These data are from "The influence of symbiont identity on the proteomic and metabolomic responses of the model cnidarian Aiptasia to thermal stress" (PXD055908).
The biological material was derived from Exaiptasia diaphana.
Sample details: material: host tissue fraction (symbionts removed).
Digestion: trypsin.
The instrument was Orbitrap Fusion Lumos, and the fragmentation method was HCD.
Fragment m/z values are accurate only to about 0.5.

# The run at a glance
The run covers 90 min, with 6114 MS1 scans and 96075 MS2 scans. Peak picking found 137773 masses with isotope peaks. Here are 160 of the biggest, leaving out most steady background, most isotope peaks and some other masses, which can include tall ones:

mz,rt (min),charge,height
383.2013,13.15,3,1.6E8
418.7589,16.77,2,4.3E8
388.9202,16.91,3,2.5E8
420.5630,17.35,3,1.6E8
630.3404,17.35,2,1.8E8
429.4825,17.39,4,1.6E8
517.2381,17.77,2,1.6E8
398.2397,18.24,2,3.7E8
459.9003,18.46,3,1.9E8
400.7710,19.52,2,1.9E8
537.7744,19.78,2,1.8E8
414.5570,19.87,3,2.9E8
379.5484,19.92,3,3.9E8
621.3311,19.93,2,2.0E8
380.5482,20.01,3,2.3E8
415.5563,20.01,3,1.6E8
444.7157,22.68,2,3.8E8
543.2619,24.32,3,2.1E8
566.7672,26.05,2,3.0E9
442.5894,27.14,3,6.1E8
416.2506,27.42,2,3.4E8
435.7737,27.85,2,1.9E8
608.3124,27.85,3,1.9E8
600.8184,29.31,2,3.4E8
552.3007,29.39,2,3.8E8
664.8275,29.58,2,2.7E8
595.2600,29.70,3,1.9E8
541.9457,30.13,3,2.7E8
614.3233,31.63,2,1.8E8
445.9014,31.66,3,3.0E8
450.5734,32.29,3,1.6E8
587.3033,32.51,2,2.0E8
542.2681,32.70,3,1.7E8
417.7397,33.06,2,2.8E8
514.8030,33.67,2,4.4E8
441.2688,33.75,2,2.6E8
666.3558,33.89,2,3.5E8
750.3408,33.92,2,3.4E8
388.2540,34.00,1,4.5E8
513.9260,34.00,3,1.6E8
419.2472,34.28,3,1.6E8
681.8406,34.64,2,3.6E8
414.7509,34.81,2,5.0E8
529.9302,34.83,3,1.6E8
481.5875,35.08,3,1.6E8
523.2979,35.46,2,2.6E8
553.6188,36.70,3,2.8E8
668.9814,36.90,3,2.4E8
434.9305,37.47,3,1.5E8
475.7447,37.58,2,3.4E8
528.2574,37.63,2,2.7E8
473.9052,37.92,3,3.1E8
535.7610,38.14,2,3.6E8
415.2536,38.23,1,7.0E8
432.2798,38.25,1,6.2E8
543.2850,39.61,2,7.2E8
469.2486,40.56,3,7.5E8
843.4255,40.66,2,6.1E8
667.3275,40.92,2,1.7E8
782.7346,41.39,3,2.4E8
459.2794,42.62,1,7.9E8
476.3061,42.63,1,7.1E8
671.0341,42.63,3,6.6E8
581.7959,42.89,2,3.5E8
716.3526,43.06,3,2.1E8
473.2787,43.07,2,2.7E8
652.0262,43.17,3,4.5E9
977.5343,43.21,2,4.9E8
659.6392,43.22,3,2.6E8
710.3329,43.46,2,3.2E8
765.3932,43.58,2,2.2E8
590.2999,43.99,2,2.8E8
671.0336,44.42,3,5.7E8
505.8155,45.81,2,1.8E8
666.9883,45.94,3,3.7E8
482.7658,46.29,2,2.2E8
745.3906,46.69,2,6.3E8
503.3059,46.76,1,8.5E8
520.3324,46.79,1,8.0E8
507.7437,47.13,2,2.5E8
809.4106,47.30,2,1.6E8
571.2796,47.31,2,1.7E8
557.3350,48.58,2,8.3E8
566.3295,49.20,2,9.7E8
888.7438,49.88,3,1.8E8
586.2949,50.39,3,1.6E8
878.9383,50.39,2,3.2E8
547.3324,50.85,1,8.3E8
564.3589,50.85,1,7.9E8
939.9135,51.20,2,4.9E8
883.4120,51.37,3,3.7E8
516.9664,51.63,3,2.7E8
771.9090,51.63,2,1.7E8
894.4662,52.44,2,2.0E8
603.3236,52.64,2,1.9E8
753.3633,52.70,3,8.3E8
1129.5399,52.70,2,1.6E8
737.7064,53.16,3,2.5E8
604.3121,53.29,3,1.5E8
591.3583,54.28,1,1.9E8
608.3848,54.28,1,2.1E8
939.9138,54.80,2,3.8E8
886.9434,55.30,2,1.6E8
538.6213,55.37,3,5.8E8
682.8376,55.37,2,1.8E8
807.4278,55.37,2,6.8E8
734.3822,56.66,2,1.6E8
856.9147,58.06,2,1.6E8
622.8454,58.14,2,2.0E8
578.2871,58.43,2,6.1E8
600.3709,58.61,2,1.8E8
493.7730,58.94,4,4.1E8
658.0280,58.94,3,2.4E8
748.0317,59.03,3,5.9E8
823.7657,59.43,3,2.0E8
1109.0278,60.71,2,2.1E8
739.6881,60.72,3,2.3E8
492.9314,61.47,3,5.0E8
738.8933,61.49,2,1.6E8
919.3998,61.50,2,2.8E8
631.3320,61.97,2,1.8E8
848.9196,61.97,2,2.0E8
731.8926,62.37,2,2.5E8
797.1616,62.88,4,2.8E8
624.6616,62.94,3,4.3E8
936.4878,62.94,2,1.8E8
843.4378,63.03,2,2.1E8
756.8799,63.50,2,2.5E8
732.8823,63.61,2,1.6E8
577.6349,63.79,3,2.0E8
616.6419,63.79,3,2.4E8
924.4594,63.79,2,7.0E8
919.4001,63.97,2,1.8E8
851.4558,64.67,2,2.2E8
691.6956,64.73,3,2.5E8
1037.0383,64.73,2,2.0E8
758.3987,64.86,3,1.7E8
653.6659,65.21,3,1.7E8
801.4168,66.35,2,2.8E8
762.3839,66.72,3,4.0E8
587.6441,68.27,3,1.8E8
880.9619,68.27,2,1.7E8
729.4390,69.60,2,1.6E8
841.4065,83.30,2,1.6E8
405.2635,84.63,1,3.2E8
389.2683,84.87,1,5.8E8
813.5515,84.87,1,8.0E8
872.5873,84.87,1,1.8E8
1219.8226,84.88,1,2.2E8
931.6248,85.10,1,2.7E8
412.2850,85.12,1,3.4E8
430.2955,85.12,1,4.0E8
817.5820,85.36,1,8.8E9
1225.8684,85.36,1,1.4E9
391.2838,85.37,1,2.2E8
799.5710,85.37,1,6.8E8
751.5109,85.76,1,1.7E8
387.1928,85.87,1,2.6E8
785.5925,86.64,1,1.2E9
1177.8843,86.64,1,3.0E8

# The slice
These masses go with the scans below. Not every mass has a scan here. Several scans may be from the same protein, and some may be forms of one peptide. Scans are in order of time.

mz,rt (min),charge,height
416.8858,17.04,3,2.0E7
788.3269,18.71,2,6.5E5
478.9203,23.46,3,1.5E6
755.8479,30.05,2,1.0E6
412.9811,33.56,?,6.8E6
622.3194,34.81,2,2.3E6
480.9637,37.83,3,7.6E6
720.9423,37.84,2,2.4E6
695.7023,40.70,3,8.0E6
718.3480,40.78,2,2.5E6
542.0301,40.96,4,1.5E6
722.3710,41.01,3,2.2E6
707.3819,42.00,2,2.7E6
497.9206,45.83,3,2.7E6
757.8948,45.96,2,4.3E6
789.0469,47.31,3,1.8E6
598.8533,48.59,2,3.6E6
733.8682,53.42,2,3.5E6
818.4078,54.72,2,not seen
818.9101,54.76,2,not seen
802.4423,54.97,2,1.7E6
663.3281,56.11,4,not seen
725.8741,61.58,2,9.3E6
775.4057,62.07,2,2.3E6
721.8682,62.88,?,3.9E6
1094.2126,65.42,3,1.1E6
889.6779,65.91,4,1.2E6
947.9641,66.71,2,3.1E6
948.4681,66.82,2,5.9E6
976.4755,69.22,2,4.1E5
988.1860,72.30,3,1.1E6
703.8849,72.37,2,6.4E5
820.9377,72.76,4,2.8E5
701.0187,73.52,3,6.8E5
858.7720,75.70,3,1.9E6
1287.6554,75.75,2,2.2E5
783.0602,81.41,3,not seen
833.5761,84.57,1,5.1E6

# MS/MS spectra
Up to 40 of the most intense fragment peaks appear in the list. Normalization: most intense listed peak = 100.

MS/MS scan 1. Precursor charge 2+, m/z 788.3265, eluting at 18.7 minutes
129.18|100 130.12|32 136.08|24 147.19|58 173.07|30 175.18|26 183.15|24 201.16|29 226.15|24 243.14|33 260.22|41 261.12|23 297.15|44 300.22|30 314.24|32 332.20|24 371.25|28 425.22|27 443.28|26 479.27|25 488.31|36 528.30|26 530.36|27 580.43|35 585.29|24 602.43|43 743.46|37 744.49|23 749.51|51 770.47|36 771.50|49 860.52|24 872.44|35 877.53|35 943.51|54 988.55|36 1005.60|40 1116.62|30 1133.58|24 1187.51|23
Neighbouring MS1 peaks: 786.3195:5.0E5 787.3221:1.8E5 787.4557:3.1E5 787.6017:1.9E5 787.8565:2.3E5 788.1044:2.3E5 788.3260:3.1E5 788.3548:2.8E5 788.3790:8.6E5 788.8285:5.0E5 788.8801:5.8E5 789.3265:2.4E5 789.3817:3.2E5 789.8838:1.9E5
Ion assignments:
| m/z | ion |
|---|---|
| 129.18 | y1-H2O |
| 136.08 | imm(Y) |
| 147.19 | y1 |
| 173.07 | b2 |
| 201.16 | y2-NH3 |
| 371.25 | b4-H2O |
| 479.27 | y4 |
| 580.43 | y5 |
| 585.29 | y10-H2O^2 |
| 743.46 | y6 |
| 872.44 | y7 |
| 943.51 | y8 |
| 1187.51 | y10 |
Top candidate: ATTDDEAEYTC(cam)TAK
Estimated confidence: 99%
Competing matches: nothing close
Protein: non-specific serine/threonine protein kinase (A0A913YCT5)

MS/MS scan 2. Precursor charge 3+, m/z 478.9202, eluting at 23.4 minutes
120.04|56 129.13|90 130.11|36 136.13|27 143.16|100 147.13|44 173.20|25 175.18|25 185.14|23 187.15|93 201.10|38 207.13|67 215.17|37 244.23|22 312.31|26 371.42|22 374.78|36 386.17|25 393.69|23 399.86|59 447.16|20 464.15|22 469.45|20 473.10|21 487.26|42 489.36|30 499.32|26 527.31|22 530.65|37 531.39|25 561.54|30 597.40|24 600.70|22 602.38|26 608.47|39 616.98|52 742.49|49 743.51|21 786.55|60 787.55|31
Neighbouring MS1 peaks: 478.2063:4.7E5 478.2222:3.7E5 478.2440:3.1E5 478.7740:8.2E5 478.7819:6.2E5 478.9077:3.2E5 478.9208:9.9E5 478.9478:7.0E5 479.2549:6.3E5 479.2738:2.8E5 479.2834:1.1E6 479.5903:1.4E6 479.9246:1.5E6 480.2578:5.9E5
Ion assignments:
| m/z | ion |
|---|---|
| 120.04 | imm(F) |
| 129.13 | y1-H2O |
| 147.13 | y1 |
| 207.13 | a2 |
| 244.23 | y4^2 |
| 473.10 | prec-H2O^3 |
| 487.26 | y4 |
| 527.31 | y9-H2O^2 |
| 597.40 | y5-H2O |
| 600.70 | y10^2 |
Top candidate: SFEVDIEKPDKK
Estimated confidence: 40%
Competing matches: nothing close
Protein: non-specific serine/threonine protein kinase (A0A913YCT5), if the peptide is right

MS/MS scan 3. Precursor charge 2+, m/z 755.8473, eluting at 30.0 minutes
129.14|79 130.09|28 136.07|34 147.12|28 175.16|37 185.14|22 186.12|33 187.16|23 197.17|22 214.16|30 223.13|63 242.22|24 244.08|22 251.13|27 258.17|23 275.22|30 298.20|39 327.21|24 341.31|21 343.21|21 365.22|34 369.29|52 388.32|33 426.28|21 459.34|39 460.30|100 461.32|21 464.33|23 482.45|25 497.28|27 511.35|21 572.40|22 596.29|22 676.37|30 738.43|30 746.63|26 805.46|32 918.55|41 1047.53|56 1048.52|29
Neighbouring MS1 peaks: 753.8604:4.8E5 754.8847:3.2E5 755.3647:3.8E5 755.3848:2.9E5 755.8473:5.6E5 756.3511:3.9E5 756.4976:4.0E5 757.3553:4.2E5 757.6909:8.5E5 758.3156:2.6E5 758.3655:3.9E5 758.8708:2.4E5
Ion assignments:
| m/z | ion |
|---|---|
| 129.14 | y1-H2O |
| 136.07 | imm(Y) |
| 147.12 | y1 |
| 223.13 | a2 |
| 251.13 | b2 |
| 258.17 | y2-H2O |
| 365.22 | b3 |
| 460.30 | y4 |
| 461.32 | y4 M+1 |
| 464.33 | b4 |
| 572.40 | y5-NH3 |
| 676.37 | y6 |
| 805.46 | y7 |
| 918.55 | y8 |
| 1047.53 | y9 |
| 1048.52 | y9 M+1 |
Top candidate: SYNVEIESEPSEK
Estimated confidence: 99%
Competing matches: nothing close
Protein: non-specific serine/threonine protein kinase (A0A913YCT5)

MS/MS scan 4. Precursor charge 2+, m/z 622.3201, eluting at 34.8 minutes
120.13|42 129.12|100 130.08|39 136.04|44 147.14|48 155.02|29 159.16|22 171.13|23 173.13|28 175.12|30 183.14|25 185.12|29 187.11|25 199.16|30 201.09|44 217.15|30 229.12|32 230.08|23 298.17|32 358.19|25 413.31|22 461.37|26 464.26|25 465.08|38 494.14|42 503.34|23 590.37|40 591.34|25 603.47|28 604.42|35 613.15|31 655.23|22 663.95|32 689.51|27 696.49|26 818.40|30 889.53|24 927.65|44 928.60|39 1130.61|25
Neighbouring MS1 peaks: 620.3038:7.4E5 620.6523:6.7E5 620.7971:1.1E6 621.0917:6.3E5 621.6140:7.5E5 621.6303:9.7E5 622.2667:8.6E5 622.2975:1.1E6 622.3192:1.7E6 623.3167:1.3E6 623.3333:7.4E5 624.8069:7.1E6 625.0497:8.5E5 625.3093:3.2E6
Ion assignments:
| m/z | ion |
|---|---|
| 129.12 | y1-H2O |
| 147.14 | y1 |
| 159.16 | imm(W) |
| 173.13 | a2 |
| 183.14 | b2-H2O |
| 201.09 | b2 |
| 461.37 | y3 |
| 494.14 | y8^2 |
| 590.37 | y4 |
| 613.15 | prec-H2O^2 |
| 689.51 | y5 |
| 818.40 | y6 |
| 889.53 | y7 |
| 1130.61 | y10 |
Top candidate: LSGPAEVEWQK
Estimated confidence: 99%
Competing matches: nothing close
Protein: non-specific serine/threonine protein kinase (A0A913YCT5)

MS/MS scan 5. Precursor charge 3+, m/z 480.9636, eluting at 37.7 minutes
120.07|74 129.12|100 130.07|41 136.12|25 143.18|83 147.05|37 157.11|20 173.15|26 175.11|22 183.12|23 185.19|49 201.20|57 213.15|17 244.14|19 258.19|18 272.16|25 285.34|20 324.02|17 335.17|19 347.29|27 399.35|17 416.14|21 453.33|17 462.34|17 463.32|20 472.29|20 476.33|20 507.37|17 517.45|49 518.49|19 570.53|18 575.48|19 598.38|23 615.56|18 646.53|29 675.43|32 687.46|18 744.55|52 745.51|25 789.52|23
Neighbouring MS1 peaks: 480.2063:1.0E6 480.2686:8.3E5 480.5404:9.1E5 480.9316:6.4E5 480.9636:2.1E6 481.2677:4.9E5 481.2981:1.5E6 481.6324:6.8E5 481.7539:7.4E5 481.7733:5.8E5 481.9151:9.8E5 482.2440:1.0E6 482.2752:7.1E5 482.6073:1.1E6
Ion assignments:
| m/z | ion |
|---|---|
| 129.12 | y1-H2O |
| 147.05 | y1 |
| 185.19 | a2 |
| 213.15 | b2 |
| 347.29 | y3 |
| 517.45 | y5 |
| 518.49 | y5 M+1 |
| 598.38 | b5 |
| 687.46 | y7 |
| 744.55 | y8 |
| 745.51 | y8 M+1 |
Top candidate: VIKQEVGGLGISIK
Estimated confidence: 99%
Competing matches: nothing close
Protein: Beta-1-syntrophin (A0A913WUK0)

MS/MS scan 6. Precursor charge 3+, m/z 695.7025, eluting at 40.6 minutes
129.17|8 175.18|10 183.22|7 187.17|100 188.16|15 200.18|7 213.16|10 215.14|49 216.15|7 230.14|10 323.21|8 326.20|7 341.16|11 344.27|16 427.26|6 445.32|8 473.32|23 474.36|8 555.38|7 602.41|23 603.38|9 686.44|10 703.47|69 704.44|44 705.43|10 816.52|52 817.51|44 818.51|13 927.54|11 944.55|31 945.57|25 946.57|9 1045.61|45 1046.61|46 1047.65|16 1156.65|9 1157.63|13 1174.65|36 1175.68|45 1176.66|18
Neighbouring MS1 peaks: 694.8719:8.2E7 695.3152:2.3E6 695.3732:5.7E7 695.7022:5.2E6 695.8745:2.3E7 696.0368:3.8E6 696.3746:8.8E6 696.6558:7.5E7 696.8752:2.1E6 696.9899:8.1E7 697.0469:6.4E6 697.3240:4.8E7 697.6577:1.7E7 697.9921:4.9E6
Ion assignments: no ion series assigned
Top candidate: no confident match

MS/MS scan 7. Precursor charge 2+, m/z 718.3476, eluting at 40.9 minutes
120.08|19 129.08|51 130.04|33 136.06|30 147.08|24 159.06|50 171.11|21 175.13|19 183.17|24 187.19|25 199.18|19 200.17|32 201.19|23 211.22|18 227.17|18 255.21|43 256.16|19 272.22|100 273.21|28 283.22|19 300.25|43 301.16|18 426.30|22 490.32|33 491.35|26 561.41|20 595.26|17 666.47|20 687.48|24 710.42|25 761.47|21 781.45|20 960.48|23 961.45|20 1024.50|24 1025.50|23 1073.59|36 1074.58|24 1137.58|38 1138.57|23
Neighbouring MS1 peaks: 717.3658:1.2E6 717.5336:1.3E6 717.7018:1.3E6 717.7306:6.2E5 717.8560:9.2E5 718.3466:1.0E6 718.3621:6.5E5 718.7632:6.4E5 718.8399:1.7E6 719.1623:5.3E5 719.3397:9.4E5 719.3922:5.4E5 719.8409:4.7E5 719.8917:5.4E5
Ion assignments:
| m/z | ion |
|---|---|
| 129.08 | y1-H2O |
| 147.08 | y1 |
| 490.32 | y4 |
| 561.41 | y5 |
| 761.47 | y7 |
Top candidate: SADTNWSIAPM(ox)VK
Estimated confidence: 90%
Competing matches: nothing close
Protein: Proteasome subunit beta (A0A913Y8E6)

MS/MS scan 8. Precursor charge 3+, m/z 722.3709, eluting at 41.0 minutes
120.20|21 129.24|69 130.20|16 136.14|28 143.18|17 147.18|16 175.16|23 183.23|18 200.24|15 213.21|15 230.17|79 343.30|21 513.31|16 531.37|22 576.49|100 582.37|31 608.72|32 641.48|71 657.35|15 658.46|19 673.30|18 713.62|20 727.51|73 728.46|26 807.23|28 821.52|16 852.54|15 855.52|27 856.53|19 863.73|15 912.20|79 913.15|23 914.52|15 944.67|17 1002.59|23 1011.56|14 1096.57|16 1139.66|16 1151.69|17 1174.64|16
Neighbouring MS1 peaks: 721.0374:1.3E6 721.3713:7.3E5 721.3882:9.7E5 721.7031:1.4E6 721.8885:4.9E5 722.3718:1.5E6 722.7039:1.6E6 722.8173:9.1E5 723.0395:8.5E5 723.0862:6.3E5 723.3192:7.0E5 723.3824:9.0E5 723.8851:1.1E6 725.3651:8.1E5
Ion assignments:
| m/z | ion |
|---|---|
| 120.20 | imm(F) |
| 175.16 | y1 |
| 213.21 | b2-NH3 |
| 230.17 | b2 |
| 343.30 | b3 or y3-H2O |
| 513.31 | y5-H2O |
| 531.37 | y5 |
| 582.37 | b10^2 |
| 608.72 | y16^3 |
| 727.51 | y7 |
| 728.46 | y7 M+1 |
| 807.23 | y14^2 |
| 855.52 | y8 |
| 856.53 | y8 M+1 |
| 863.73 | y15^2 |
| 912.20 | y16^2 |
| 1002.59 | y9 |
| 1139.66 | y10 |
Top candidate: DNIPIKESEHFQPVGIGER
Estimated confidence: 99%
Competing matches: nothing close
Protein: non-specific serine/threonine protein kinase (A0A913YCT5)

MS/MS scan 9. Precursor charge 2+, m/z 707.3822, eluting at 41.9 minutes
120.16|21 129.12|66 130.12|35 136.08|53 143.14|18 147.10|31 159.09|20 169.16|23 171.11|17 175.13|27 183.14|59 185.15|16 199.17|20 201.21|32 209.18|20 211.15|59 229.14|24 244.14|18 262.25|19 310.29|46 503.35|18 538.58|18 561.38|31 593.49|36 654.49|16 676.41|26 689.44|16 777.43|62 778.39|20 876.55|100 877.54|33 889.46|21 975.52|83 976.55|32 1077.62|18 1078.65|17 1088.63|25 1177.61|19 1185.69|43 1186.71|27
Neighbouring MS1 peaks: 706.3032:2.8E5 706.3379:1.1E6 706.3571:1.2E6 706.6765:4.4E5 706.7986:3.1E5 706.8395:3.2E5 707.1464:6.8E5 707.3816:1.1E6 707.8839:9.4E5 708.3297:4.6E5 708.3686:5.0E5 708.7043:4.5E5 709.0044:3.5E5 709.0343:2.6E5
Ion assignments:
| m/z | ion |
|---|---|
| 175.13 | y1 |
| 201.21 | a2 |
| 211.15 | b2-H2O |
| 229.14 | b2 |
| 561.38 | y5 |
| 593.49 | y11^2 |
| 676.41 | y6 |
| 777.43 | y7 |
| 778.39 | y7 M+1 |
| 876.55 | y8 |
| 877.54 | y8 M+1 |
| 975.52 | y9 |
| 976.55 | y9 M+1 |
| 1088.63 | y10 |
| 1185.69 | y11 |
| 1186.71 | y11 M+1 |
Top candidate: VEPLVVTDEGSIR
Estimated confidence: 99%
Competing matches: nothing close
Protein: non-specific serine/threonine protein kinase (A0A913YCT5)

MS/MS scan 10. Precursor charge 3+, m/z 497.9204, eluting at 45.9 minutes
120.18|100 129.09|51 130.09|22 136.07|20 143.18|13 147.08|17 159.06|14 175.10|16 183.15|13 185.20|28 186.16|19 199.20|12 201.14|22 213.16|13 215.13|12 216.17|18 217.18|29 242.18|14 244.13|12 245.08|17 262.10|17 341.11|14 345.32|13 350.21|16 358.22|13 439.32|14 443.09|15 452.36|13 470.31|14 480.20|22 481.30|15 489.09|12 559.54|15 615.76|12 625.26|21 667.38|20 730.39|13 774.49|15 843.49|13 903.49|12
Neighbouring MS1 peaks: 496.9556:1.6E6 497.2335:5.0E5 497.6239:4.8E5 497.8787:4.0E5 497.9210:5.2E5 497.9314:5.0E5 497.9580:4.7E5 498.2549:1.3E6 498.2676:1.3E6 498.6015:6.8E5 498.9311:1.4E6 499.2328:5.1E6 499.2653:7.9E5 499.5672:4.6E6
Ion assignments:
| m/z | ion |
|---|---|
| 120.18 | imm(F) |
| 129.09 | y1-H2O |
| 147.08 | y1 |
| 159.06 | imm(W) |
| 244.13 | b2-H2O |
| 245.08 | b2-NH3 |
| 262.10 | b2 |
| 345.32 | y3 |
| 452.36 | y7^2 |
| 615.76 | y10^2 |
| 774.49 | y6 |
| 903.49 | y7 |
Top candidate: FNVDIEWDKPTK
Estimated confidence: 90%
Competing matches: nothing close
Protein: non-specific serine/threonine protein kinase (A0A913YCT5)

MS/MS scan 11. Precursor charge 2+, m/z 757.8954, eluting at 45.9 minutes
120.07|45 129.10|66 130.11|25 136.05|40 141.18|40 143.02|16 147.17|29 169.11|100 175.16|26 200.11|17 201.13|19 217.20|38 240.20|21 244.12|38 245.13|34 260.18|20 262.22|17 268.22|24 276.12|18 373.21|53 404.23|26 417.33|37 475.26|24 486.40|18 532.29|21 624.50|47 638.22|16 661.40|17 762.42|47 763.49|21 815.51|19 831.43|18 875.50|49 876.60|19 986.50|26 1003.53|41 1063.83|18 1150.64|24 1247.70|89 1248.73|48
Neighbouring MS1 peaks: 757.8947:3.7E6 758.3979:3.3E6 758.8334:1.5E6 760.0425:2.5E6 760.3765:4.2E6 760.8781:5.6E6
Ion assignments:
| m/z | ion |
|---|---|
| 120.07 | imm(F) |
| 129.10 | y1-H2O |
| 141.18 | a2 |
| 147.17 | y1 |
| 169.11 | b2 |
| 240.20 | a3 |
| 268.22 | b3 |
| 417.33 | y4 |
| 532.29 | y5 |
| 624.50 | y11^2 |
| 661.40 | y6 |
| 762.42 | y7 |
| 763.49 | y7 M+1 |
| 875.50 | y8 |
| 876.60 | y8 M+1 |
| 986.50 | y9-NH3 |
| 1003.53 | y9 |
| 1150.64 | y10 |
| 1247.70 | y11 |
| 1248.73 | y11 M+1 |
Top candidate: APVPFQITEDGNVK
Estimated confidence: 99%
Competing matches: nothing close
Protein: non-specific serine/threonine protein kinase (A0A913YCT5)

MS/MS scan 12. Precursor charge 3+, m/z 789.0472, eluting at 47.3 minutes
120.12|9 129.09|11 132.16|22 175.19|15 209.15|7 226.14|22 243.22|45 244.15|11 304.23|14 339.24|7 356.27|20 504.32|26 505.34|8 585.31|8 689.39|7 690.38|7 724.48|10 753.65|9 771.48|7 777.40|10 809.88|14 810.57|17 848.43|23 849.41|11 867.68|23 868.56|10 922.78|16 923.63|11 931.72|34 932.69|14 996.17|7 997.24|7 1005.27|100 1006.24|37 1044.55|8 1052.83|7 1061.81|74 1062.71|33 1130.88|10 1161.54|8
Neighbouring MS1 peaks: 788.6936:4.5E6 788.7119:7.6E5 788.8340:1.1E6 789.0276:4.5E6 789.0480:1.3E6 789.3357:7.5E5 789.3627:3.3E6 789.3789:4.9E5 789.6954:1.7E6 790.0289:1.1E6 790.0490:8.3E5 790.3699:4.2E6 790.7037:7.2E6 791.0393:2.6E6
Ion assignments:
| m/z | ion |
|---|---|
| 129.09 | b2 |
| 175.19 | y1 |
| 226.14 | b3-NH3 |
| 243.22 | b3 |
| 356.27 | y3-H2O |
| 585.31 | a7 |
| 848.43 | y15^2 |
| 867.68 | y16-H2O^2 |
| 996.17 | b20^2 |
| 1044.55 | y10 |
| 1052.83 | y20-H2O^2 |
| 1061.81 | y20^2 |
Top candidate: GANPADSGIYTC(cam)IAENDAGIAKR at M+1
Estimated confidence: 75%
Competing matches: nothing close
Protein: non-specific serine/threonine protein kinase (A0A913YCT5), if the peptide is right

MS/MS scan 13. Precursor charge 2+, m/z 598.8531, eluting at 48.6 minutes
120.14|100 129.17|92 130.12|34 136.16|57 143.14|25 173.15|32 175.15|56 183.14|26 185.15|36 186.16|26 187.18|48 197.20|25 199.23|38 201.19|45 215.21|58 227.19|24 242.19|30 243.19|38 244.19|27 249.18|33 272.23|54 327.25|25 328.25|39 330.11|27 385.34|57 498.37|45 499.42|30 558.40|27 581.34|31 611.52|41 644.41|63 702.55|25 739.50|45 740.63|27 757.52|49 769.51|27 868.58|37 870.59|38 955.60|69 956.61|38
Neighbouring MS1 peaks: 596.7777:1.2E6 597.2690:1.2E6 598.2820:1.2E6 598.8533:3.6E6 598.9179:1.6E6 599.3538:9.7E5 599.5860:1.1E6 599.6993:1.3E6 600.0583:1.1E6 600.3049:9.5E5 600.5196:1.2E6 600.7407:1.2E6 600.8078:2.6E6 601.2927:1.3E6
Ion assignments:
| m/z | ion |
|---|---|
| 129.17 | b2 |
| 175.15 | y1 |
| 242.19 | b3 |
| 272.23 | y2 |
| 385.34 | y3 |
| 498.37 | y4 |
| 558.40 | a6 |
| 611.52 | y5 |
| 739.50 | y6 |
| 740.63 | y6 M+1 |
| 868.58 | y7 |
| 955.60 | y8 |
| 956.61 | y8 M+1 |
Top candidate: GALSEQLILPR
Estimated confidence: 99%
Competing matches: nothing close
Protein: non-specific serine/threonine protein kinase (A0A913YCT5)

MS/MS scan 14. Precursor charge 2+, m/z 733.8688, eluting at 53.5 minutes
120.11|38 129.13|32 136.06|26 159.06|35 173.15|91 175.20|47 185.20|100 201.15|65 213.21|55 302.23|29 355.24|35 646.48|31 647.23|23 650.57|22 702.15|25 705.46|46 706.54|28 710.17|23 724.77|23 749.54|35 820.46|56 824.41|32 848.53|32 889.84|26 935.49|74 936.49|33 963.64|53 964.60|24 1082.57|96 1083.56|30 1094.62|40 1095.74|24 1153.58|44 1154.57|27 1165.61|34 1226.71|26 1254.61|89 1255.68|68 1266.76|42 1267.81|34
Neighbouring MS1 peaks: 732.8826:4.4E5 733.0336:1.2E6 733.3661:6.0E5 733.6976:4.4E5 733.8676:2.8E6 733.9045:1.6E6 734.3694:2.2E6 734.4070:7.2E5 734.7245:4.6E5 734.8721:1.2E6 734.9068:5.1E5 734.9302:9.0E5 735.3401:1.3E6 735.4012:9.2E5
Ion assignments:
| m/z | ion |
|---|---|
| 120.11 | imm(F) |
| 175.20 | y1 |
| 185.20 | a2 |
| 213.21 | b2 |
| 705.46 | y6 |
| 724.77 | prec-H2O^2 |
| 820.46 | y7 |
| 935.49 | y8 |
| 936.49 | y8 M+1 |
| 1082.57 | y9 |
| 1083.56 | y9 M+1 |
| 1153.58 | y10 |
| 1154.57 | y10 M+1 |
| 1254.61 | y11 |
| 1255.68 | y11 M+1 |
Top candidate: IVTAFDDGIC(cam)SLR
Estimated confidence: 99%
Competing matches: nothing close
Protein: non-specific serine/threonine protein kinase (A0A913YCT5)

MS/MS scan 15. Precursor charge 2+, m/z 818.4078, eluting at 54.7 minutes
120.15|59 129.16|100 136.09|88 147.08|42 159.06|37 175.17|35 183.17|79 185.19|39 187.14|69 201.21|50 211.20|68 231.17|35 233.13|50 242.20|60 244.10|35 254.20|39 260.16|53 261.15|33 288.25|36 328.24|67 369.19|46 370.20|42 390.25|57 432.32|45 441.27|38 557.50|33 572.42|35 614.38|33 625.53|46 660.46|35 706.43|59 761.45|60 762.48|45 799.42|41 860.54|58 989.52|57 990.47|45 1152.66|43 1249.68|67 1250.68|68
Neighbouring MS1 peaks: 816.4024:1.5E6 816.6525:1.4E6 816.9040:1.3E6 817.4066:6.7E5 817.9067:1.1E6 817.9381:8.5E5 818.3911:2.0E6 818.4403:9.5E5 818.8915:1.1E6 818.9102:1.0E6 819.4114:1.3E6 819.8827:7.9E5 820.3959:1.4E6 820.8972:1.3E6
Ion assignments:
| m/z | ion |
|---|---|
| 129.16 | y1-H2O |
| 136.09 | imm(Y) |
| 147.08 | y1 |
| 159.06 | a2 |
| 187.14 | b2 |
| 242.20 | y2-H2O |
| 260.16 | y2 |
| 369.19 | b4-H2O |
| 432.32 | y4 |
| 625.53 | y11^2 |
| 660.46 | y6 |
| 761.45 | y7 |
| 860.54 | y8 |
| 989.52 | y9 |
| 990.47 | y9 M+1 |
| 1152.66 | y10 |
| 1249.68 | y11 |
Top candidate: EGISPYEVTIDGDIK
Estimated confidence: 99%
Competing matches: nothing close
Protein: non-specific serine/threonine protein kinase (A0A913YCT5)

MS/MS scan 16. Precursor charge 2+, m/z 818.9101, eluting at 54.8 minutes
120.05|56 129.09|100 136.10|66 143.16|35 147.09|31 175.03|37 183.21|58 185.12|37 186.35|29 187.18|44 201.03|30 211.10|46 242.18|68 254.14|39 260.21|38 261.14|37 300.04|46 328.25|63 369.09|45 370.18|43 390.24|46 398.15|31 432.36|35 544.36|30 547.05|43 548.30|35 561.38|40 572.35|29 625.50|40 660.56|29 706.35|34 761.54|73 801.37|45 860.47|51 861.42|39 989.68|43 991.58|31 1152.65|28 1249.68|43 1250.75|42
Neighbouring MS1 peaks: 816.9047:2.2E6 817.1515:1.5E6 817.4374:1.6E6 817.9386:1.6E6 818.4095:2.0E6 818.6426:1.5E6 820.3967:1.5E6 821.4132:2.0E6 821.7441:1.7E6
Ion assignments:
| m/z | ion |
|---|---|
| 129.09 | y1-H2O |
| 136.10 | imm(Y) |
| 147.09 | y1 |
| 187.18 | b2 |
| 242.18 | y2-H2O |
| 260.21 | y2 |
| 300.04 | b3 |
| 432.36 | y4 |
| 625.50 | y11^2 |
| 660.56 | y6 |
| 761.54 | y7 |
| 860.47 | y8 |
| 989.68 | y9 |
| 1152.65 | y10 |
| 1249.68 | y11 |
| 1250.75 | y11 M+1 |
Top candidate: EGISPYEVTIDGDIK at M+1
Estimated confidence: 99%
Competing matches: nothing close
Protein: non-specific serine/threonine protein kinase (A0A913YCT5)

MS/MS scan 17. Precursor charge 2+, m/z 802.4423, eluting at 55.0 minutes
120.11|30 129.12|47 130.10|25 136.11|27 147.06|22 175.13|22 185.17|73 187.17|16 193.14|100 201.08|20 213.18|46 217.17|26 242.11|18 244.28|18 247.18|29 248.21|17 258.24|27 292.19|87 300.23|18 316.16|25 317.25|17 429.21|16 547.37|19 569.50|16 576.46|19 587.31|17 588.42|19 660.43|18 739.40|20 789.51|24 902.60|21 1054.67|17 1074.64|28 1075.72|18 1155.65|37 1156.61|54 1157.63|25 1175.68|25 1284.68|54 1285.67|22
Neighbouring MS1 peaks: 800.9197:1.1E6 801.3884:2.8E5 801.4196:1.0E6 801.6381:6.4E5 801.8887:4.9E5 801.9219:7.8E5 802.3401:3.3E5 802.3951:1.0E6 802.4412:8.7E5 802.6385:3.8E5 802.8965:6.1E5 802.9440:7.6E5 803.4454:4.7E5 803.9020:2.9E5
Ion assignments:
| m/z | ion |
|---|---|
| 129.12 | y1-H2O |
| 147.06 | y1 |
| 185.17 | a2 |
| 213.18 | b2 |
| 429.21 | b4 |
| 547.37 | y5 |
| 587.31 | b6 |
| 588.42 | y11^2 |
| 660.43 | y6 |
| 789.51 | y7 |
| 902.60 | y8 |
| 1074.64 | y10 |
| 1075.72 | y10 M+1 |
| 1175.68 | y11 |
Top candidate: VLTDTGDLEITTVVK
Estimated confidence: 99%
Competing matches: nothing close
Protein: non-specific serine/threonine protein kinase (A0A913YCT5)

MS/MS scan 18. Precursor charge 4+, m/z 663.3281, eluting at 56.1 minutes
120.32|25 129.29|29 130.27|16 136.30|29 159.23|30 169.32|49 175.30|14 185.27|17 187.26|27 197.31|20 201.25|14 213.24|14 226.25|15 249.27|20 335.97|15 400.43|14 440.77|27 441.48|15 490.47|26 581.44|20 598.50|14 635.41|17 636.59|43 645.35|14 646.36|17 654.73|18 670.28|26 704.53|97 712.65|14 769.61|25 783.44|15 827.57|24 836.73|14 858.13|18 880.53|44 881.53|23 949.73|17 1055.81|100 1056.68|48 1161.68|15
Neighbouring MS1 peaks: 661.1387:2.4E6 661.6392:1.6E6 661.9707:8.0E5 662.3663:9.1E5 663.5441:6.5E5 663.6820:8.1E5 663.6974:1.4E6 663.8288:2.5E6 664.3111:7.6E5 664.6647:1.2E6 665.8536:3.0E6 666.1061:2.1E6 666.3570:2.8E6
Ion assignments:
| m/z | ion |
|---|---|
| 120.32 | imm(F) |
| 159.23 | imm(W) |
| 169.32 | b2-H2O |
| 175.30 | y1 |
| 187.26 | b2 |
| 226.25 | b3-H2O |
| 335.97 | y5^2 |
| 440.77 | y7^2 or y11-H2O^3 |
| 490.47 | y8^2 |
| 670.28 | y5 |
| 712.65 | b13-H2O^2 |
| 769.61 | y19^3 |
| 783.44 | y6 |
| 836.73 | b15^2 |
| 880.53 | y7 |
| 881.53 | y7 M+1 |
| 949.73 | y15^2 |
| 1055.81 | y17^2 |
Top candidate: VSGTPVPDVQWFKDDVPIHDNER
Estimated confidence: 90%
Competing matches: nothing close
Protein: non-specific serine/threonine protein kinase (A0A913YCT5)

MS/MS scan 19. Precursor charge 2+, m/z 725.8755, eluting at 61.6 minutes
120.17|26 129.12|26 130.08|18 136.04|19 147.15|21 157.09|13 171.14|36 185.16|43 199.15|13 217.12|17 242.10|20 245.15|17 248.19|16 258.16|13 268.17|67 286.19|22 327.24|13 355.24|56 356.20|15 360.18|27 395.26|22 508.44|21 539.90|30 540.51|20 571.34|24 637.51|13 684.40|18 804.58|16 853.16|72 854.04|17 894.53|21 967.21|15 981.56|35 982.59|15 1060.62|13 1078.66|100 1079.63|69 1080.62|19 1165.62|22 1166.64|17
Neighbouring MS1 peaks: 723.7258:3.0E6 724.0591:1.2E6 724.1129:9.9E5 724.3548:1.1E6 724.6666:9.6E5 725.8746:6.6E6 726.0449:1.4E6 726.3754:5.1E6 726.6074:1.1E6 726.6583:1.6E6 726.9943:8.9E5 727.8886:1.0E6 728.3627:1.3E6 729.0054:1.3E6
Ion assignments:
| m/z | ion |
|---|---|
| 120.17 | imm(F) |
| 129.12 | y1-H2O |
| 147.15 | y1 |
| 157.09 | a2 |
| 185.16 | b2 |
| 248.19 | y2 |
| 258.16 | a3 |
| 268.17 | b3-H2O |
| 286.19 | b3 |
| 355.24 | b4-H2O |
| 356.20 | b4-H2O M+1 |
| 395.26 | y3 |
| 508.44 | y4 |
| 539.90 | y10^2 |
| 637.51 | y5 |
| 894.53 | y8 |
| 981.56 | y9 |
| 982.59 | y9 M+1 |
| 1060.62 | y10-H2O |
| 1078.66 | y10 |
| 1079.63 | y10 M+1 |
| 1165.62 | y11 |
| 1166.64 | y11 M+1 |
Top candidate: (ac)-AATSPSGSLEIFTK
Estimated confidence: 99%
Competing matches: nothing close
Protein: Beta-1-syntrophin (A0A913WUK0)

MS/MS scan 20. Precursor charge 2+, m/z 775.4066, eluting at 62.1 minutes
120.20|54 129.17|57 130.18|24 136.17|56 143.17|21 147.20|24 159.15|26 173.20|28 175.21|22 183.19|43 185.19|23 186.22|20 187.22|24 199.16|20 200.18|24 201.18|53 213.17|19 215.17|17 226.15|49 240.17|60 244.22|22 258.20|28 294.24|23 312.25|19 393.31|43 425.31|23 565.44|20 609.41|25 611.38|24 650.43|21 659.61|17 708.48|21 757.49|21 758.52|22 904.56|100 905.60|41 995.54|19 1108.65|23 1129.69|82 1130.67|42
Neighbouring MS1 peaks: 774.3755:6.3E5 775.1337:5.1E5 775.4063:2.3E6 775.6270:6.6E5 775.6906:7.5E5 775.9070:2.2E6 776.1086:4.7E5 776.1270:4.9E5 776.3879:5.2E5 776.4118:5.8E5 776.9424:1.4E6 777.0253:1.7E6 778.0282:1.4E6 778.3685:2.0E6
Ion assignments:
| m/z | ion |
|---|---|
| 120.20 | imm(F) |
| 129.17 | y1-H2O |
| 136.17 | imm(Y) |
| 147.20 | y1 |
| 159.15 | imm(W) |
| 173.20 | a2 |
| 183.19 | b2-H2O |
| 201.18 | b2 |
| 240.17 | b3-H2O |
| 258.20 | b3 |
| 294.24 | y2 |
| 393.31 | a4 |
| 565.44 | y9^2 |
| 609.41 | y4 |
| 708.48 | y5 |
| 904.56 | y7 |
| 905.60 | y7 M+1 |
| 1129.69 | y9 |
| 1130.67 | y9 M+1 |
Top candidate: VTGYPQPVVEWFK
Estimated confidence: 99%
Competing matches: nothing close
Protein: non-specific serine/threonine protein kinase (A0A913YCT5)

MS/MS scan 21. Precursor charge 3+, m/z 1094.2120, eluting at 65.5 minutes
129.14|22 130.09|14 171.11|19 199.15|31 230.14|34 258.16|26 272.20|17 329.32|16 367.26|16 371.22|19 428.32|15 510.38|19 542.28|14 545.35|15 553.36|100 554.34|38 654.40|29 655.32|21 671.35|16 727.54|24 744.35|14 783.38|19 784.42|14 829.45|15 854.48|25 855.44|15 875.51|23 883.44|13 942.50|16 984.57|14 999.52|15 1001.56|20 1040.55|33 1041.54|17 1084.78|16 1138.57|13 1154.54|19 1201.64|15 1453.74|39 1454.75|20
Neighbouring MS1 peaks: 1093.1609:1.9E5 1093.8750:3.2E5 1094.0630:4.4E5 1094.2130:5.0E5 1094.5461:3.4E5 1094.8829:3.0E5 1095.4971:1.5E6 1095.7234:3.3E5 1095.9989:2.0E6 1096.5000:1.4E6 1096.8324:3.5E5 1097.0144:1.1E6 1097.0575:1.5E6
Ion assignments:
| m/z | ion |
|---|---|
| 199.15 | b2 |
| 272.20 | y2 |
| 371.22 | b4 |
| 553.36 | y5 |
| 554.34 | y5 M+1 |
| 654.40 | y6 |
| 727.54 | y14^2 |
| 783.38 | y7 |
| 829.45 | b8 |
| 854.48 | y8 |
| 855.44 | y8 M+1 |
| 942.50 | b9 |
| 1040.55 | y10 |
| 1041.54 | y10 M+1 |
| 1138.57 | b11-H2O |
| 1154.54 | y11 |
| 1453.74 | y14 |
| 1454.75 | y14 M+1 |
Top candidate: VVATLDDDLLTLNVENTPTTNGEAETPPSPR at M+1
Estimated confidence: 90%
Competing matches: nothing close
Protein: Beta-1-syntrophin (A0A913WUK0)

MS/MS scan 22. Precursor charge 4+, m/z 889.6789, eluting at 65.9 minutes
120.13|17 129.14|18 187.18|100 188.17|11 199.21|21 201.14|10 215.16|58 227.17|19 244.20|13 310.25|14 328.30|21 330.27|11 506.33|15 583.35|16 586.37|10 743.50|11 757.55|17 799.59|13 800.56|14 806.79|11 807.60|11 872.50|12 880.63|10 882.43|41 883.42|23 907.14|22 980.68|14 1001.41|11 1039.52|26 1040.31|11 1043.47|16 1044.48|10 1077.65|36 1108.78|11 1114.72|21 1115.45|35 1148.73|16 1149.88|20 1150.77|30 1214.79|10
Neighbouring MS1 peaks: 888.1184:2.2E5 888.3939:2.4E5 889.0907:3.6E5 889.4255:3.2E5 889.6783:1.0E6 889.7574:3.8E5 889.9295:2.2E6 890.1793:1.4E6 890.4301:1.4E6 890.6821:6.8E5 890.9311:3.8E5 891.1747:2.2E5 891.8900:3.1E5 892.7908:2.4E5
Ion assignments:
| m/z | ion |
|---|---|
| 120.13 | imm(F) |
| 129.14 | y1-H2O |
| 187.18 | a2 |
| 215.16 | b2 |
| 310.25 | y2 |
| 328.30 | b3 |
| 583.35 | y5 |
| 757.55 | y13^2 |
| 872.50 | b15^2 |
| 882.43 | y8 |
| 883.42 | y8 M+1 |
| 907.14 | y16^2 or b16-H2O^2 |
| 980.68 | y17^2 |
| 1039.52 | y27^3 |
| 1114.72 | y29^3 |
| 1214.79 | y21^2 |
Top candidate: TIIIDDVDDKEPELFSLVVEDC(cam)KPSDSGEYK
Estimated confidence: 90%
Competing matches: nothing close
Protein: non-specific serine/threonine protein kinase (A0A913YCT5)

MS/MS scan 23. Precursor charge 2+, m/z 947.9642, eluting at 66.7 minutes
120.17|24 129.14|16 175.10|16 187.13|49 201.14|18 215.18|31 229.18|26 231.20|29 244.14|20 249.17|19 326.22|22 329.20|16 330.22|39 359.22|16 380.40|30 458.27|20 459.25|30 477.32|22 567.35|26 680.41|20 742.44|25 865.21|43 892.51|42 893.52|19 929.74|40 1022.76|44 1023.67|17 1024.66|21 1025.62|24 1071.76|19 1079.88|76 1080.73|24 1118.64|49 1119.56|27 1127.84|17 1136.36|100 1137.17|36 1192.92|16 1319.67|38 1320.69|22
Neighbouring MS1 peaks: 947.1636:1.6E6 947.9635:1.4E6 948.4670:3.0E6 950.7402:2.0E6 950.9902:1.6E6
Ion assignments:
| m/z | ion |
|---|---|
| 129.14 | y1-H2O |
| 231.20 | b2-H2O |
| 249.17 | b2 |
| 330.22 | b3-H2O |
| 459.25 | b4-H2O |
| 477.32 | b4 |
| 567.35 | y4 |
| 680.41 | y5 |
| 892.51 | y7 |
| 893.52 | y7 M+1 |
| 1118.64 | y9 |
| 1119.56 | y9 M+1 |
| 1319.67 | y12 |
| 1320.69 | y12 M+1 |
Top candidate: FTVEVGGSPEPDISWFK
Estimated confidence: 90%
Competing matches: nothing close
Protein: non-specific serine/threonine protein kinase (A0A913YCT5)

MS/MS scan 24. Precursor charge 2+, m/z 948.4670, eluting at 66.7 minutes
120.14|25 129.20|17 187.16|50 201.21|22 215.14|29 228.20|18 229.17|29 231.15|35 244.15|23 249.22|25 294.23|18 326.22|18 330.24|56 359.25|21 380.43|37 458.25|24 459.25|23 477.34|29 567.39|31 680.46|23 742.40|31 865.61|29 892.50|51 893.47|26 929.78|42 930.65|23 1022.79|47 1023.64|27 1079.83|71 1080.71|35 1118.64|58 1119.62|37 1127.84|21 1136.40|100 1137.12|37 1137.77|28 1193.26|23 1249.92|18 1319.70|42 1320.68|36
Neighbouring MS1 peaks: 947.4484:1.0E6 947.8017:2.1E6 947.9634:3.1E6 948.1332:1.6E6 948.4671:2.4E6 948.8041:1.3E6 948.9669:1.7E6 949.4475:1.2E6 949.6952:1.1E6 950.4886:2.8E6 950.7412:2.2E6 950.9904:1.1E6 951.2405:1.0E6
Ion assignments:
| m/z | ion |
|---|---|
| 129.20 | y1-H2O |
| 231.15 | b2-H2O |
| 249.22 | b2 |
| 294.23 | y2 |
| 330.24 | b3-H2O |
| 477.34 | b4 |
| 567.39 | y4 |
| 680.46 | y5 |
| 865.61 | y16-H2O^2 |
| 892.50 | y7 |
| 893.47 | y7 M+1 |
| 1118.64 | y9 |
| 1119.62 | y9 M+1 |
| 1319.70 | y12 |
| 1320.68 | y12 M+1 |
Top candidate: FTVEVGGSPEPDISWFK at M+1
Estimated confidence: 99%
Competing matches: nothing close
Protein: non-specific serine/threonine protein kinase (A0A913YCT5)

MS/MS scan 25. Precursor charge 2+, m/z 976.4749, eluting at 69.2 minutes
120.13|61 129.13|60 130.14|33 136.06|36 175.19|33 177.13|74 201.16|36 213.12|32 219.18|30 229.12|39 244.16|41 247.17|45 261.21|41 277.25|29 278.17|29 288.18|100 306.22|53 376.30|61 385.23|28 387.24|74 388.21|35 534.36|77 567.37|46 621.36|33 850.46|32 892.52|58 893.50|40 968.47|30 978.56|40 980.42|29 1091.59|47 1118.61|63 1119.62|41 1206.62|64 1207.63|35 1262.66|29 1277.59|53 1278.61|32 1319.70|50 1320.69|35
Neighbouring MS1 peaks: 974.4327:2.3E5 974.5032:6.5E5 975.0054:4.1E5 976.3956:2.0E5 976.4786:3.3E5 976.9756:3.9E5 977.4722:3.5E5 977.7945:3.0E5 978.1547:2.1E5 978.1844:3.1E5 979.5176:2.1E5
Ion assignments:
| m/z | ion |
|---|---|
| 120.13 | imm(F) |
| 129.13 | y1-H2O |
| 177.13 | a1 |
| 277.25 | y2-NH3 |
| 278.17 | a2 |
| 288.18 | b2-H2O |
| 306.22 | b2 |
| 387.24 | b3-H2O |
| 534.36 | b4 |
| 567.37 | y4 |
| 892.52 | y7 |
| 893.50 | y7 M+1 |
| 1118.61 | y9 |
| 1119.62 | y9 M+1 |
| 1262.66 | y11 |
| 1319.70 | y12 |
| 1320.69 | y12 M+1 |
Top candidate: (cam)-FTVEVGGSPEPDISWFK
Estimated confidence: 35%
Competing matches: nothing close
Protein: non-specific serine/threonine protein kinase (A0A913YCT5), if the peptide is right

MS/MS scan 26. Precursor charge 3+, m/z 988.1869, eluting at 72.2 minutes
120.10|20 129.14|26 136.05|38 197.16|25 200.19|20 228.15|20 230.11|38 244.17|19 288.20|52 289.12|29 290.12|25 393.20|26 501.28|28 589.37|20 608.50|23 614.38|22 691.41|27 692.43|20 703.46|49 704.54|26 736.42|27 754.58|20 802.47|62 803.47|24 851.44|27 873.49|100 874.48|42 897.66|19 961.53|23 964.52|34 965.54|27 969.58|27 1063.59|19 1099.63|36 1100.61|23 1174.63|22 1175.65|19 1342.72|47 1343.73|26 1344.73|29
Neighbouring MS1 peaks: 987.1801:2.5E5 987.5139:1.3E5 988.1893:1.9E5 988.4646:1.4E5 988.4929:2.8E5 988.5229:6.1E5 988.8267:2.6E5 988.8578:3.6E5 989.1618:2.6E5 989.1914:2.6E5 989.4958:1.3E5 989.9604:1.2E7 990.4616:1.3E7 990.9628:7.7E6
Ion assignments:
| m/z | ion |
|---|---|
| 120.10 | imm(F) |
| 136.05 | imm(Y) |
| 244.17 | b2-NH3 |
| 288.20 | y2 |
| 589.37 | y5 |
| 703.46 | y6 |
| 704.54 | y6 M+1 |
| 754.58 | b14^2 |
| 802.47 | y7 |
| 803.47 | y7 M+1 |
| 873.49 | y8 |
| 874.48 | y8 M+1 |
| 969.58 | y9-NH3 |
| 1099.63 | y10 |
| 1100.61 | y10 M+1 |
| 1174.63 | b11 |
| 1175.65 | b11 M+1 |
| 1342.72 | y13 |
| 1343.73 | y13 M+1 |
| 1344.73 | b13 |
Top candidate: IFKGLAADQTEGLYIGDAILAVNGEDLR
Estimated confidence: 90%
Competing matches: nothing close
Protein: Beta-1-syntrophin (A0A913WUK0)

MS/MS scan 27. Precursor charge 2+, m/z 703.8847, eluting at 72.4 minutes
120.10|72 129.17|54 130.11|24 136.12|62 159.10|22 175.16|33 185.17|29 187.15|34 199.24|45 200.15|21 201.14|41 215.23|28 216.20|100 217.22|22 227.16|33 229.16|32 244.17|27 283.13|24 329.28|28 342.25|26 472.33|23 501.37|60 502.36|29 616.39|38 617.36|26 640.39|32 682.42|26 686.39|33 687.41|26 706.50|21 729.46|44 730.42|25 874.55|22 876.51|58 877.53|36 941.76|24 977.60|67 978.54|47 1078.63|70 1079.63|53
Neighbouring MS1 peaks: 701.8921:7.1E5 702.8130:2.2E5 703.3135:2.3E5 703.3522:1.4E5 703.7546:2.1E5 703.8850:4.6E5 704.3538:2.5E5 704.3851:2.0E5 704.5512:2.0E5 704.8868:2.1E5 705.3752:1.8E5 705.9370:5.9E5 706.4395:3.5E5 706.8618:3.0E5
Ion assignments:
| m/z | ion |
|---|---|
| 120.10 | imm(F) |
| 175.16 | y1 |
| 215.23 | y2-NH3 |
| 216.20 | b2 |
| 329.28 | b3 |
| 501.37 | y5 |
| 616.39 | y6 |
| 729.46 | y7 |
| 730.42 | y7 M+1 |
| 876.51 | y8 |
| 877.53 | y8 M+1 |
| 977.60 | y9 |
| 978.54 | y9 M+1 |
| 1078.63 | y10 |
| 1079.63 | y10 M+1 |
Top candidate: TNLTTFLDGVLGR
Estimated confidence: 99%
Competing matches: nothing close
Protein: non-specific serine/threonine protein kinase (A0A913YCT5)

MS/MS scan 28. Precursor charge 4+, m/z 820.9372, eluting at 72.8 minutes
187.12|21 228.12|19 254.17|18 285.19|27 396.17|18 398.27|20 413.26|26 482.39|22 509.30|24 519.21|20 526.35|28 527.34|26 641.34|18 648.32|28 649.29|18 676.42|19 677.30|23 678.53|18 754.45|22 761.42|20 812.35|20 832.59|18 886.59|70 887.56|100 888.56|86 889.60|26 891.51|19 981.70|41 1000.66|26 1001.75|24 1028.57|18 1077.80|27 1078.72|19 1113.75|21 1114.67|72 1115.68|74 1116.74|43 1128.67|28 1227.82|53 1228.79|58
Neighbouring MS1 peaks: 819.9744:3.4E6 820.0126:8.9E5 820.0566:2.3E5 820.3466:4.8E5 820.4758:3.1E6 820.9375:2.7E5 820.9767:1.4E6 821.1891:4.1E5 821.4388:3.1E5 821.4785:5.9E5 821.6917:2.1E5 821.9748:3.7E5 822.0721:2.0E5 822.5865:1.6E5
Ion assignments:
| m/z | ion |
|---|---|
| 228.12 | y2-H2O |
| 519.21 | y5 |
| 648.32 | y6 |
| 677.30 | b13^2 |
| 761.42 | y7 |
| 832.59 | y15-H2O^2 |
| 1028.57 | a10 |
| 1077.80 | y19^2 |
Top candidate: VTVEEKPEGSAPEFVQPLKVLELIEGESAR
Estimated confidence: 60%
Competing matches: nothing close
Protein: non-specific serine/threonine protein kinase (A0A913YCT5), if the peptide is right

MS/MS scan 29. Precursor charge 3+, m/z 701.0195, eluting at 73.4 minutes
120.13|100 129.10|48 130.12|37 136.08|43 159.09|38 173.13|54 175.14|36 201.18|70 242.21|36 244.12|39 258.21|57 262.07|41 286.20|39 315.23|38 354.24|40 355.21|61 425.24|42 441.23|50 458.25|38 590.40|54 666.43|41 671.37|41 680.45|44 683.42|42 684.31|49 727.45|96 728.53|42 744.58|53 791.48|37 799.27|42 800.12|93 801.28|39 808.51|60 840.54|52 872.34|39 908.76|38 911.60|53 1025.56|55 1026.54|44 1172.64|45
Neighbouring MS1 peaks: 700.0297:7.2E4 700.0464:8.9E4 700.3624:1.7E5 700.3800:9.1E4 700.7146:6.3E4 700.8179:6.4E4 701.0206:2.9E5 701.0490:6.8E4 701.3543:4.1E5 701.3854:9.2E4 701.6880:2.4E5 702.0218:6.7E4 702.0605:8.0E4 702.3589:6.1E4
Ion assignments:
| m/z | ion |
|---|---|
| 120.13 | imm(F) |
| 159.09 | imm(W) |
| 173.13 | b2 |
| 175.14 | y1 |
| 258.21 | a3 |
| 262.07 | y2 |
| 286.20 | b3 |
| 355.21 | b4-H2O |
| 590.40 | y5 |
| 727.45 | y6 |
| 728.53 | y6 M+1 |
| 744.58 | y12^2 |
| 808.51 | y13^2 |
| 840.54 | y7 |
| 908.76 | y15^2 |
| 911.60 | y8 |
| 1025.56 | y9 |
| 1026.54 | y9 M+1 |
| 1172.64 | y10 |
Top candidate: DGLSLQEWFNAIHTNISR
Estimated confidence: 99%
Competing matches: nothing close
Protein: Beta-1-syntrophin (A0A913WUK0)

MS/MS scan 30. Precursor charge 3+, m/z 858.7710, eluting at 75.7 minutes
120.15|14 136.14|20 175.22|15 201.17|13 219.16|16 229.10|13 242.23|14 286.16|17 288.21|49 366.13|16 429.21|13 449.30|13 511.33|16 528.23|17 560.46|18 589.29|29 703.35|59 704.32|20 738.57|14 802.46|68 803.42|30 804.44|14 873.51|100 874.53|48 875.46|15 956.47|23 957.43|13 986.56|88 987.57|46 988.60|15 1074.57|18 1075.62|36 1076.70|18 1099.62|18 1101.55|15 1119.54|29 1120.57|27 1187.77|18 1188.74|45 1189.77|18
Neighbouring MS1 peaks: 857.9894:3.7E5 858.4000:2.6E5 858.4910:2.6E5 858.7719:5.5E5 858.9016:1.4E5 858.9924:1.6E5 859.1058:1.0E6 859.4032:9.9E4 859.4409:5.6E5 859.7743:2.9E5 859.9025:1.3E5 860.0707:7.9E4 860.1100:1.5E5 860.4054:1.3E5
Compared with scan 26, the neutral mass is about 388.25 Da lighter. Recurring here: that scan's y2, y5, y6, y7, y8 and y10. Shifted by that mass, divided by the ion's charge: that scan's b13 to 956.47 (b10 here), b14^2 to 560.46 (b11^2 here).
Ion assignments:
| m/z | ion |
|---|---|
| 136.14 | imm(Y) |
| 175.22 | y1 |
| 242.23 | b3 |
| 288.21 | y2 |
| 560.46 | b11^2 |
| 589.29 | y5 |
| 703.35 | y6 |
| 704.32 | y6 M+1 |
| 738.57 | b15^2 |
| 802.46 | y7 |
| 803.42 | y7 M+1 |
| 873.51 | y8 |
| 874.53 | y8 M+1 |
| 956.47 | b10 |
| 957.43 | b10 M+1 |
| 986.56 | y9 |
| 987.57 | y9 M+1 |
| 1099.62 | y10 |
| 1101.55 | b11-H2O |
| 1119.54 | b11 |
Top candidate: GLAADQTEGLYIGDAILAVNGEDLR
Estimated confidence: 90%
Competing matches: nothing close
Protein: Beta-1-syntrophin (A0A913WUK0)

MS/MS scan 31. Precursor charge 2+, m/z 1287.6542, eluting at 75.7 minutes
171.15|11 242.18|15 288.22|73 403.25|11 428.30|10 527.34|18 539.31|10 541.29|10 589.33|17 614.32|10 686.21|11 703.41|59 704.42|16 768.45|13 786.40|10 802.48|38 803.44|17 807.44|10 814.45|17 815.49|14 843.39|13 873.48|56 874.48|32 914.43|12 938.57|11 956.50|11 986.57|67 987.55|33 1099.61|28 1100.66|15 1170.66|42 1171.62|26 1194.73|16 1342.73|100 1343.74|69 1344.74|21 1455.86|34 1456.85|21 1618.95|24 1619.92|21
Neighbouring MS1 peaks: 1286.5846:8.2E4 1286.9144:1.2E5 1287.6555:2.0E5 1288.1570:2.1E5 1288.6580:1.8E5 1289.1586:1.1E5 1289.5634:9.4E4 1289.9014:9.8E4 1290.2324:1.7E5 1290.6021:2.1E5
Same neutral mass as scan 30, at another charge and at about the same time. Shared peaks include that scan's b10, y2, y5, y6, y7, y8, y9 and y10.
Ion assignments:
| m/z | ion |
|---|---|
| 171.15 | b2 |
| 242.18 | b3 |
| 288.22 | y2 |
| 403.25 | y3 |
| 428.30 | b5 |
| 539.31 | b6-NH3 |
| 589.33 | y5 |
| 703.41 | y6 |
| 704.42 | y6 M+1 |
| 768.45 | b8-H2O |
| 786.40 | b8 |
| 802.48 | y7 |
| 803.44 | y7 M+1 |
| 843.39 | b9 |
| 873.48 | y8 |
| 874.48 | y8 M+1 |
| 938.57 | b10-H2O |
| 956.50 | b10 |
| 986.57 | y9 |
| 987.55 | y9 M+1 |
| 1099.61 | y10 |
| 1100.66 | y10 M+1 |
| 1170.66 | y11 |
| 1171.62 | y11 M+1 |
| 1342.73 | y13 |
| 1343.74 | y13 M+1 |
| 1455.86 | y14 |
| 1456.85 | y14 M+1 |
| 1618.95 | y15 |
| 1619.92 | y15 M+1 |
Top candidate: GLAADQTEGLYIGDAILAVNGEDLR
Estimated confidence: 99%
Competing matches: nothing close
Protein: Beta-1-syntrophin (A0A913WUK0)

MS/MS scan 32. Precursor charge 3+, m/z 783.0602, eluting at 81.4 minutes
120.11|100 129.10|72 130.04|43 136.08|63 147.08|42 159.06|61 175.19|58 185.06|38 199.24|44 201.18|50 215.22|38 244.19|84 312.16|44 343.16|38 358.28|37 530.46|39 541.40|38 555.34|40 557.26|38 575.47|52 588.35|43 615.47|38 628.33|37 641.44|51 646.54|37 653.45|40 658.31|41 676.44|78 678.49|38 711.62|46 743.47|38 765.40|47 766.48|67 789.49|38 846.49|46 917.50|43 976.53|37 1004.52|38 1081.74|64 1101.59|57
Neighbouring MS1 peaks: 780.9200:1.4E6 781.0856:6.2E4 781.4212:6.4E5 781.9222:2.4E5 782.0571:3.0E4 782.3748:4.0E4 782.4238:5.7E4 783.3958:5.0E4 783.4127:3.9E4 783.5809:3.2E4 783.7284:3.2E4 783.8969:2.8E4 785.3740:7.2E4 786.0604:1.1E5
Ion assignments:
| m/z | ion |
|---|---|
| 129.10 | y1-H2O |
| 147.08 | y1 |
| 159.06 | imm(W) |
| 244.19 | y2 |
| 343.16 | b3 |
| 575.47 | y5 |
| 658.31 | b5 |
| 676.44 | y6 |
| 789.49 | y7 |
| 917.50 | y8 |
| 1004.52 | y9 |
| 1101.59 | b9 |
Top candidate: KTLWETLNDLESQLTSDEPK
Estimated confidence: 99%
Competing matches: nothing close
Protein: non-specific serine/threonine protein kinase (A0A913YCT5)

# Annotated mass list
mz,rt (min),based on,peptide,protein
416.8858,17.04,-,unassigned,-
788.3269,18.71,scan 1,ATTDDEAEYTC(cam)TAK,non-specific serine/threonine protein kinase (A0A913YCT5)
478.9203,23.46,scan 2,SFEVDIEKPDKK (only a guess),"non-specific serine/threonine protein kinase (A0A913YCT5), if the peptide is right"
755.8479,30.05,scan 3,SYNVEIESEPSEK,non-specific serine/threonine protein kinase (A0A913YCT5)
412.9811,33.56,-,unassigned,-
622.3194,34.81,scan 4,LSGPAEVEWQK,non-specific serine/threonine protein kinase (A0A913YCT5)
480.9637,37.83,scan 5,VIKQEVGGLGISIK,Beta-1-syntrophin (A0A913WUK0)
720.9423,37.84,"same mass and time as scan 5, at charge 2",VIKQEVGGLGISIK,Beta-1-syntrophin (A0A913WUK0)
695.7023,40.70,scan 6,unassigned,-
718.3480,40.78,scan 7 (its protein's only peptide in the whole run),SADTNWSIAPM(ox)VK,Proteasome subunit beta (A0A913Y8E6) (rests on one peptide)
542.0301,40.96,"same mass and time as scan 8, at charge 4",DNIPIKESEHFQPVGIGER,non-specific serine/threonine protein kinase (A0A913YCT5)
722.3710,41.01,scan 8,DNIPIKESEHFQPVGIGER,non-specific serine/threonine protein kinase (A0A913YCT5)
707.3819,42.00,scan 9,VEPLVVTDEGSIR,non-specific serine/threonine protein kinase (A0A913YCT5)
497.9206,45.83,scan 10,FNVDIEWDKPTK,non-specific serine/threonine protein kinase (A0A913YCT5)
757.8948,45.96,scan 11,APVPFQITEDGNVK,non-specific serine/threonine protein kinase (A0A913YCT5)
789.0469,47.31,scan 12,GANPADSGIYTC(cam)IAENDAGIAKR at M+1 (uncertain),"non-specific serine/threonine protein kinase (A0A913YCT5), if the peptide is right"
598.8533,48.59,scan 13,GALSEQLILPR,non-specific serine/threonine protein kinase (A0A913YCT5)
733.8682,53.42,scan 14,IVTAFDDGIC(cam)SLR,non-specific serine/threonine protein kinase (A0A913YCT5)
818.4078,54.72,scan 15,EGISPYEVTIDGDIK,non-specific serine/threonine protein kinase (A0A913YCT5)
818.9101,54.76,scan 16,EGISPYEVTIDGDIK at M+1,non-specific serine/threonine protein kinase (A0A913YCT5)
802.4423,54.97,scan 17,VLTDTGDLEITTVVK,non-specific serine/threonine protein kinase (A0A913YCT5)
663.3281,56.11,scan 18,VSGTPVPDVQWFKDDVPIHDNER,non-specific serine/threonine protein kinase (A0A913YCT5)
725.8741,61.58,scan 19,(ac)-AATSPSGSLEIFTK,Beta-1-syntrophin (A0A913WUK0)
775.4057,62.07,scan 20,VTGYPQPVVEWFK,non-specific serine/threonine protein kinase (A0A913YCT5)
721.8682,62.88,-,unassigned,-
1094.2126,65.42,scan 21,VVATLDDDLLTLNVENTPTTNGEAETPPSPR at M+1,Beta-1-syntrophin (A0A913WUK0)
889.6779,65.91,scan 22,TIIIDDVDDKEPELFSLVVEDC(cam)KPSDSGEYK,non-specific serine/threonine protein kinase (A0A913YCT5)
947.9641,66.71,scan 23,FTVEVGGSPEPDISWFK,non-specific serine/threonine protein kinase (A0A913YCT5)
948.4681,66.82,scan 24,FTVEVGGSPEPDISWFK at M+1,non-specific serine/threonine protein kinase (A0A913YCT5)
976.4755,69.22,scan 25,(cam)-FTVEVGGSPEPDISWFK (only a guess),"non-specific serine/threonine protein kinase (A0A913YCT5), if the peptide is right"
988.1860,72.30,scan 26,IFKGLAADQTEGLYIGDAILAVNGEDLR,Beta-1-syntrophin (A0A913WUK0)
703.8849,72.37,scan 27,TNLTTFLDGVLGR,non-specific serine/threonine protein kinase (A0A913YCT5)
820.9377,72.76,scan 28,VTVEEKPEGSAPEFVQPLKVLELIEGESAR (uncertain),"non-specific serine/threonine protein kinase (A0A913YCT5), if the peptide is right"
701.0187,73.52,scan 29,DGLSLQEWFNAIHTNISR,Beta-1-syntrophin (A0A913WUK0)
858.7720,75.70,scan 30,GLAADQTEGLYIGDAILAVNGEDLR,Beta-1-syntrophin (A0A913WUK0)
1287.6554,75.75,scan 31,GLAADQTEGLYIGDAILAVNGEDLR,Beta-1-syntrophin (A0A913WUK0)
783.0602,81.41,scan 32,KTLWETLNDLESQLTSDEPK,non-specific serine/threonine protein kinase (A0A913YCT5)
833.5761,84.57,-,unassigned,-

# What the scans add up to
- Scans 1, 3, 4, 8, 9, 10, 11, 13, 14, 15, 16, 17, 18, 20, 22, 23, 24, 27 and 32: 17 peptides of non-specific serine/threonine protein kinase (A0A913YCT5). These scans cover residues 1227-1246, 1807-1819, 2928-2944, 3097-3110, 3250-3272, 3361-3379, 4035-4049, 4149-4162, 4244-4254, 4278-4288, 4446-4457, 4790-4802, 4977-4989, 5011-5025, 5636-5648, 5709-5721 and 5732-5762 of its 17855 residues. Scans 2, 12, 25 and 28 may belong here too.
- Scans 5, 19, 21, 26, 29, 30 and 31: 6 peptides of Beta-1-syntrophin (A0A913WUK0). These scans cover residues 2-15, 21-51, 74-87, 101-128 and 228-245 of its 486 residues.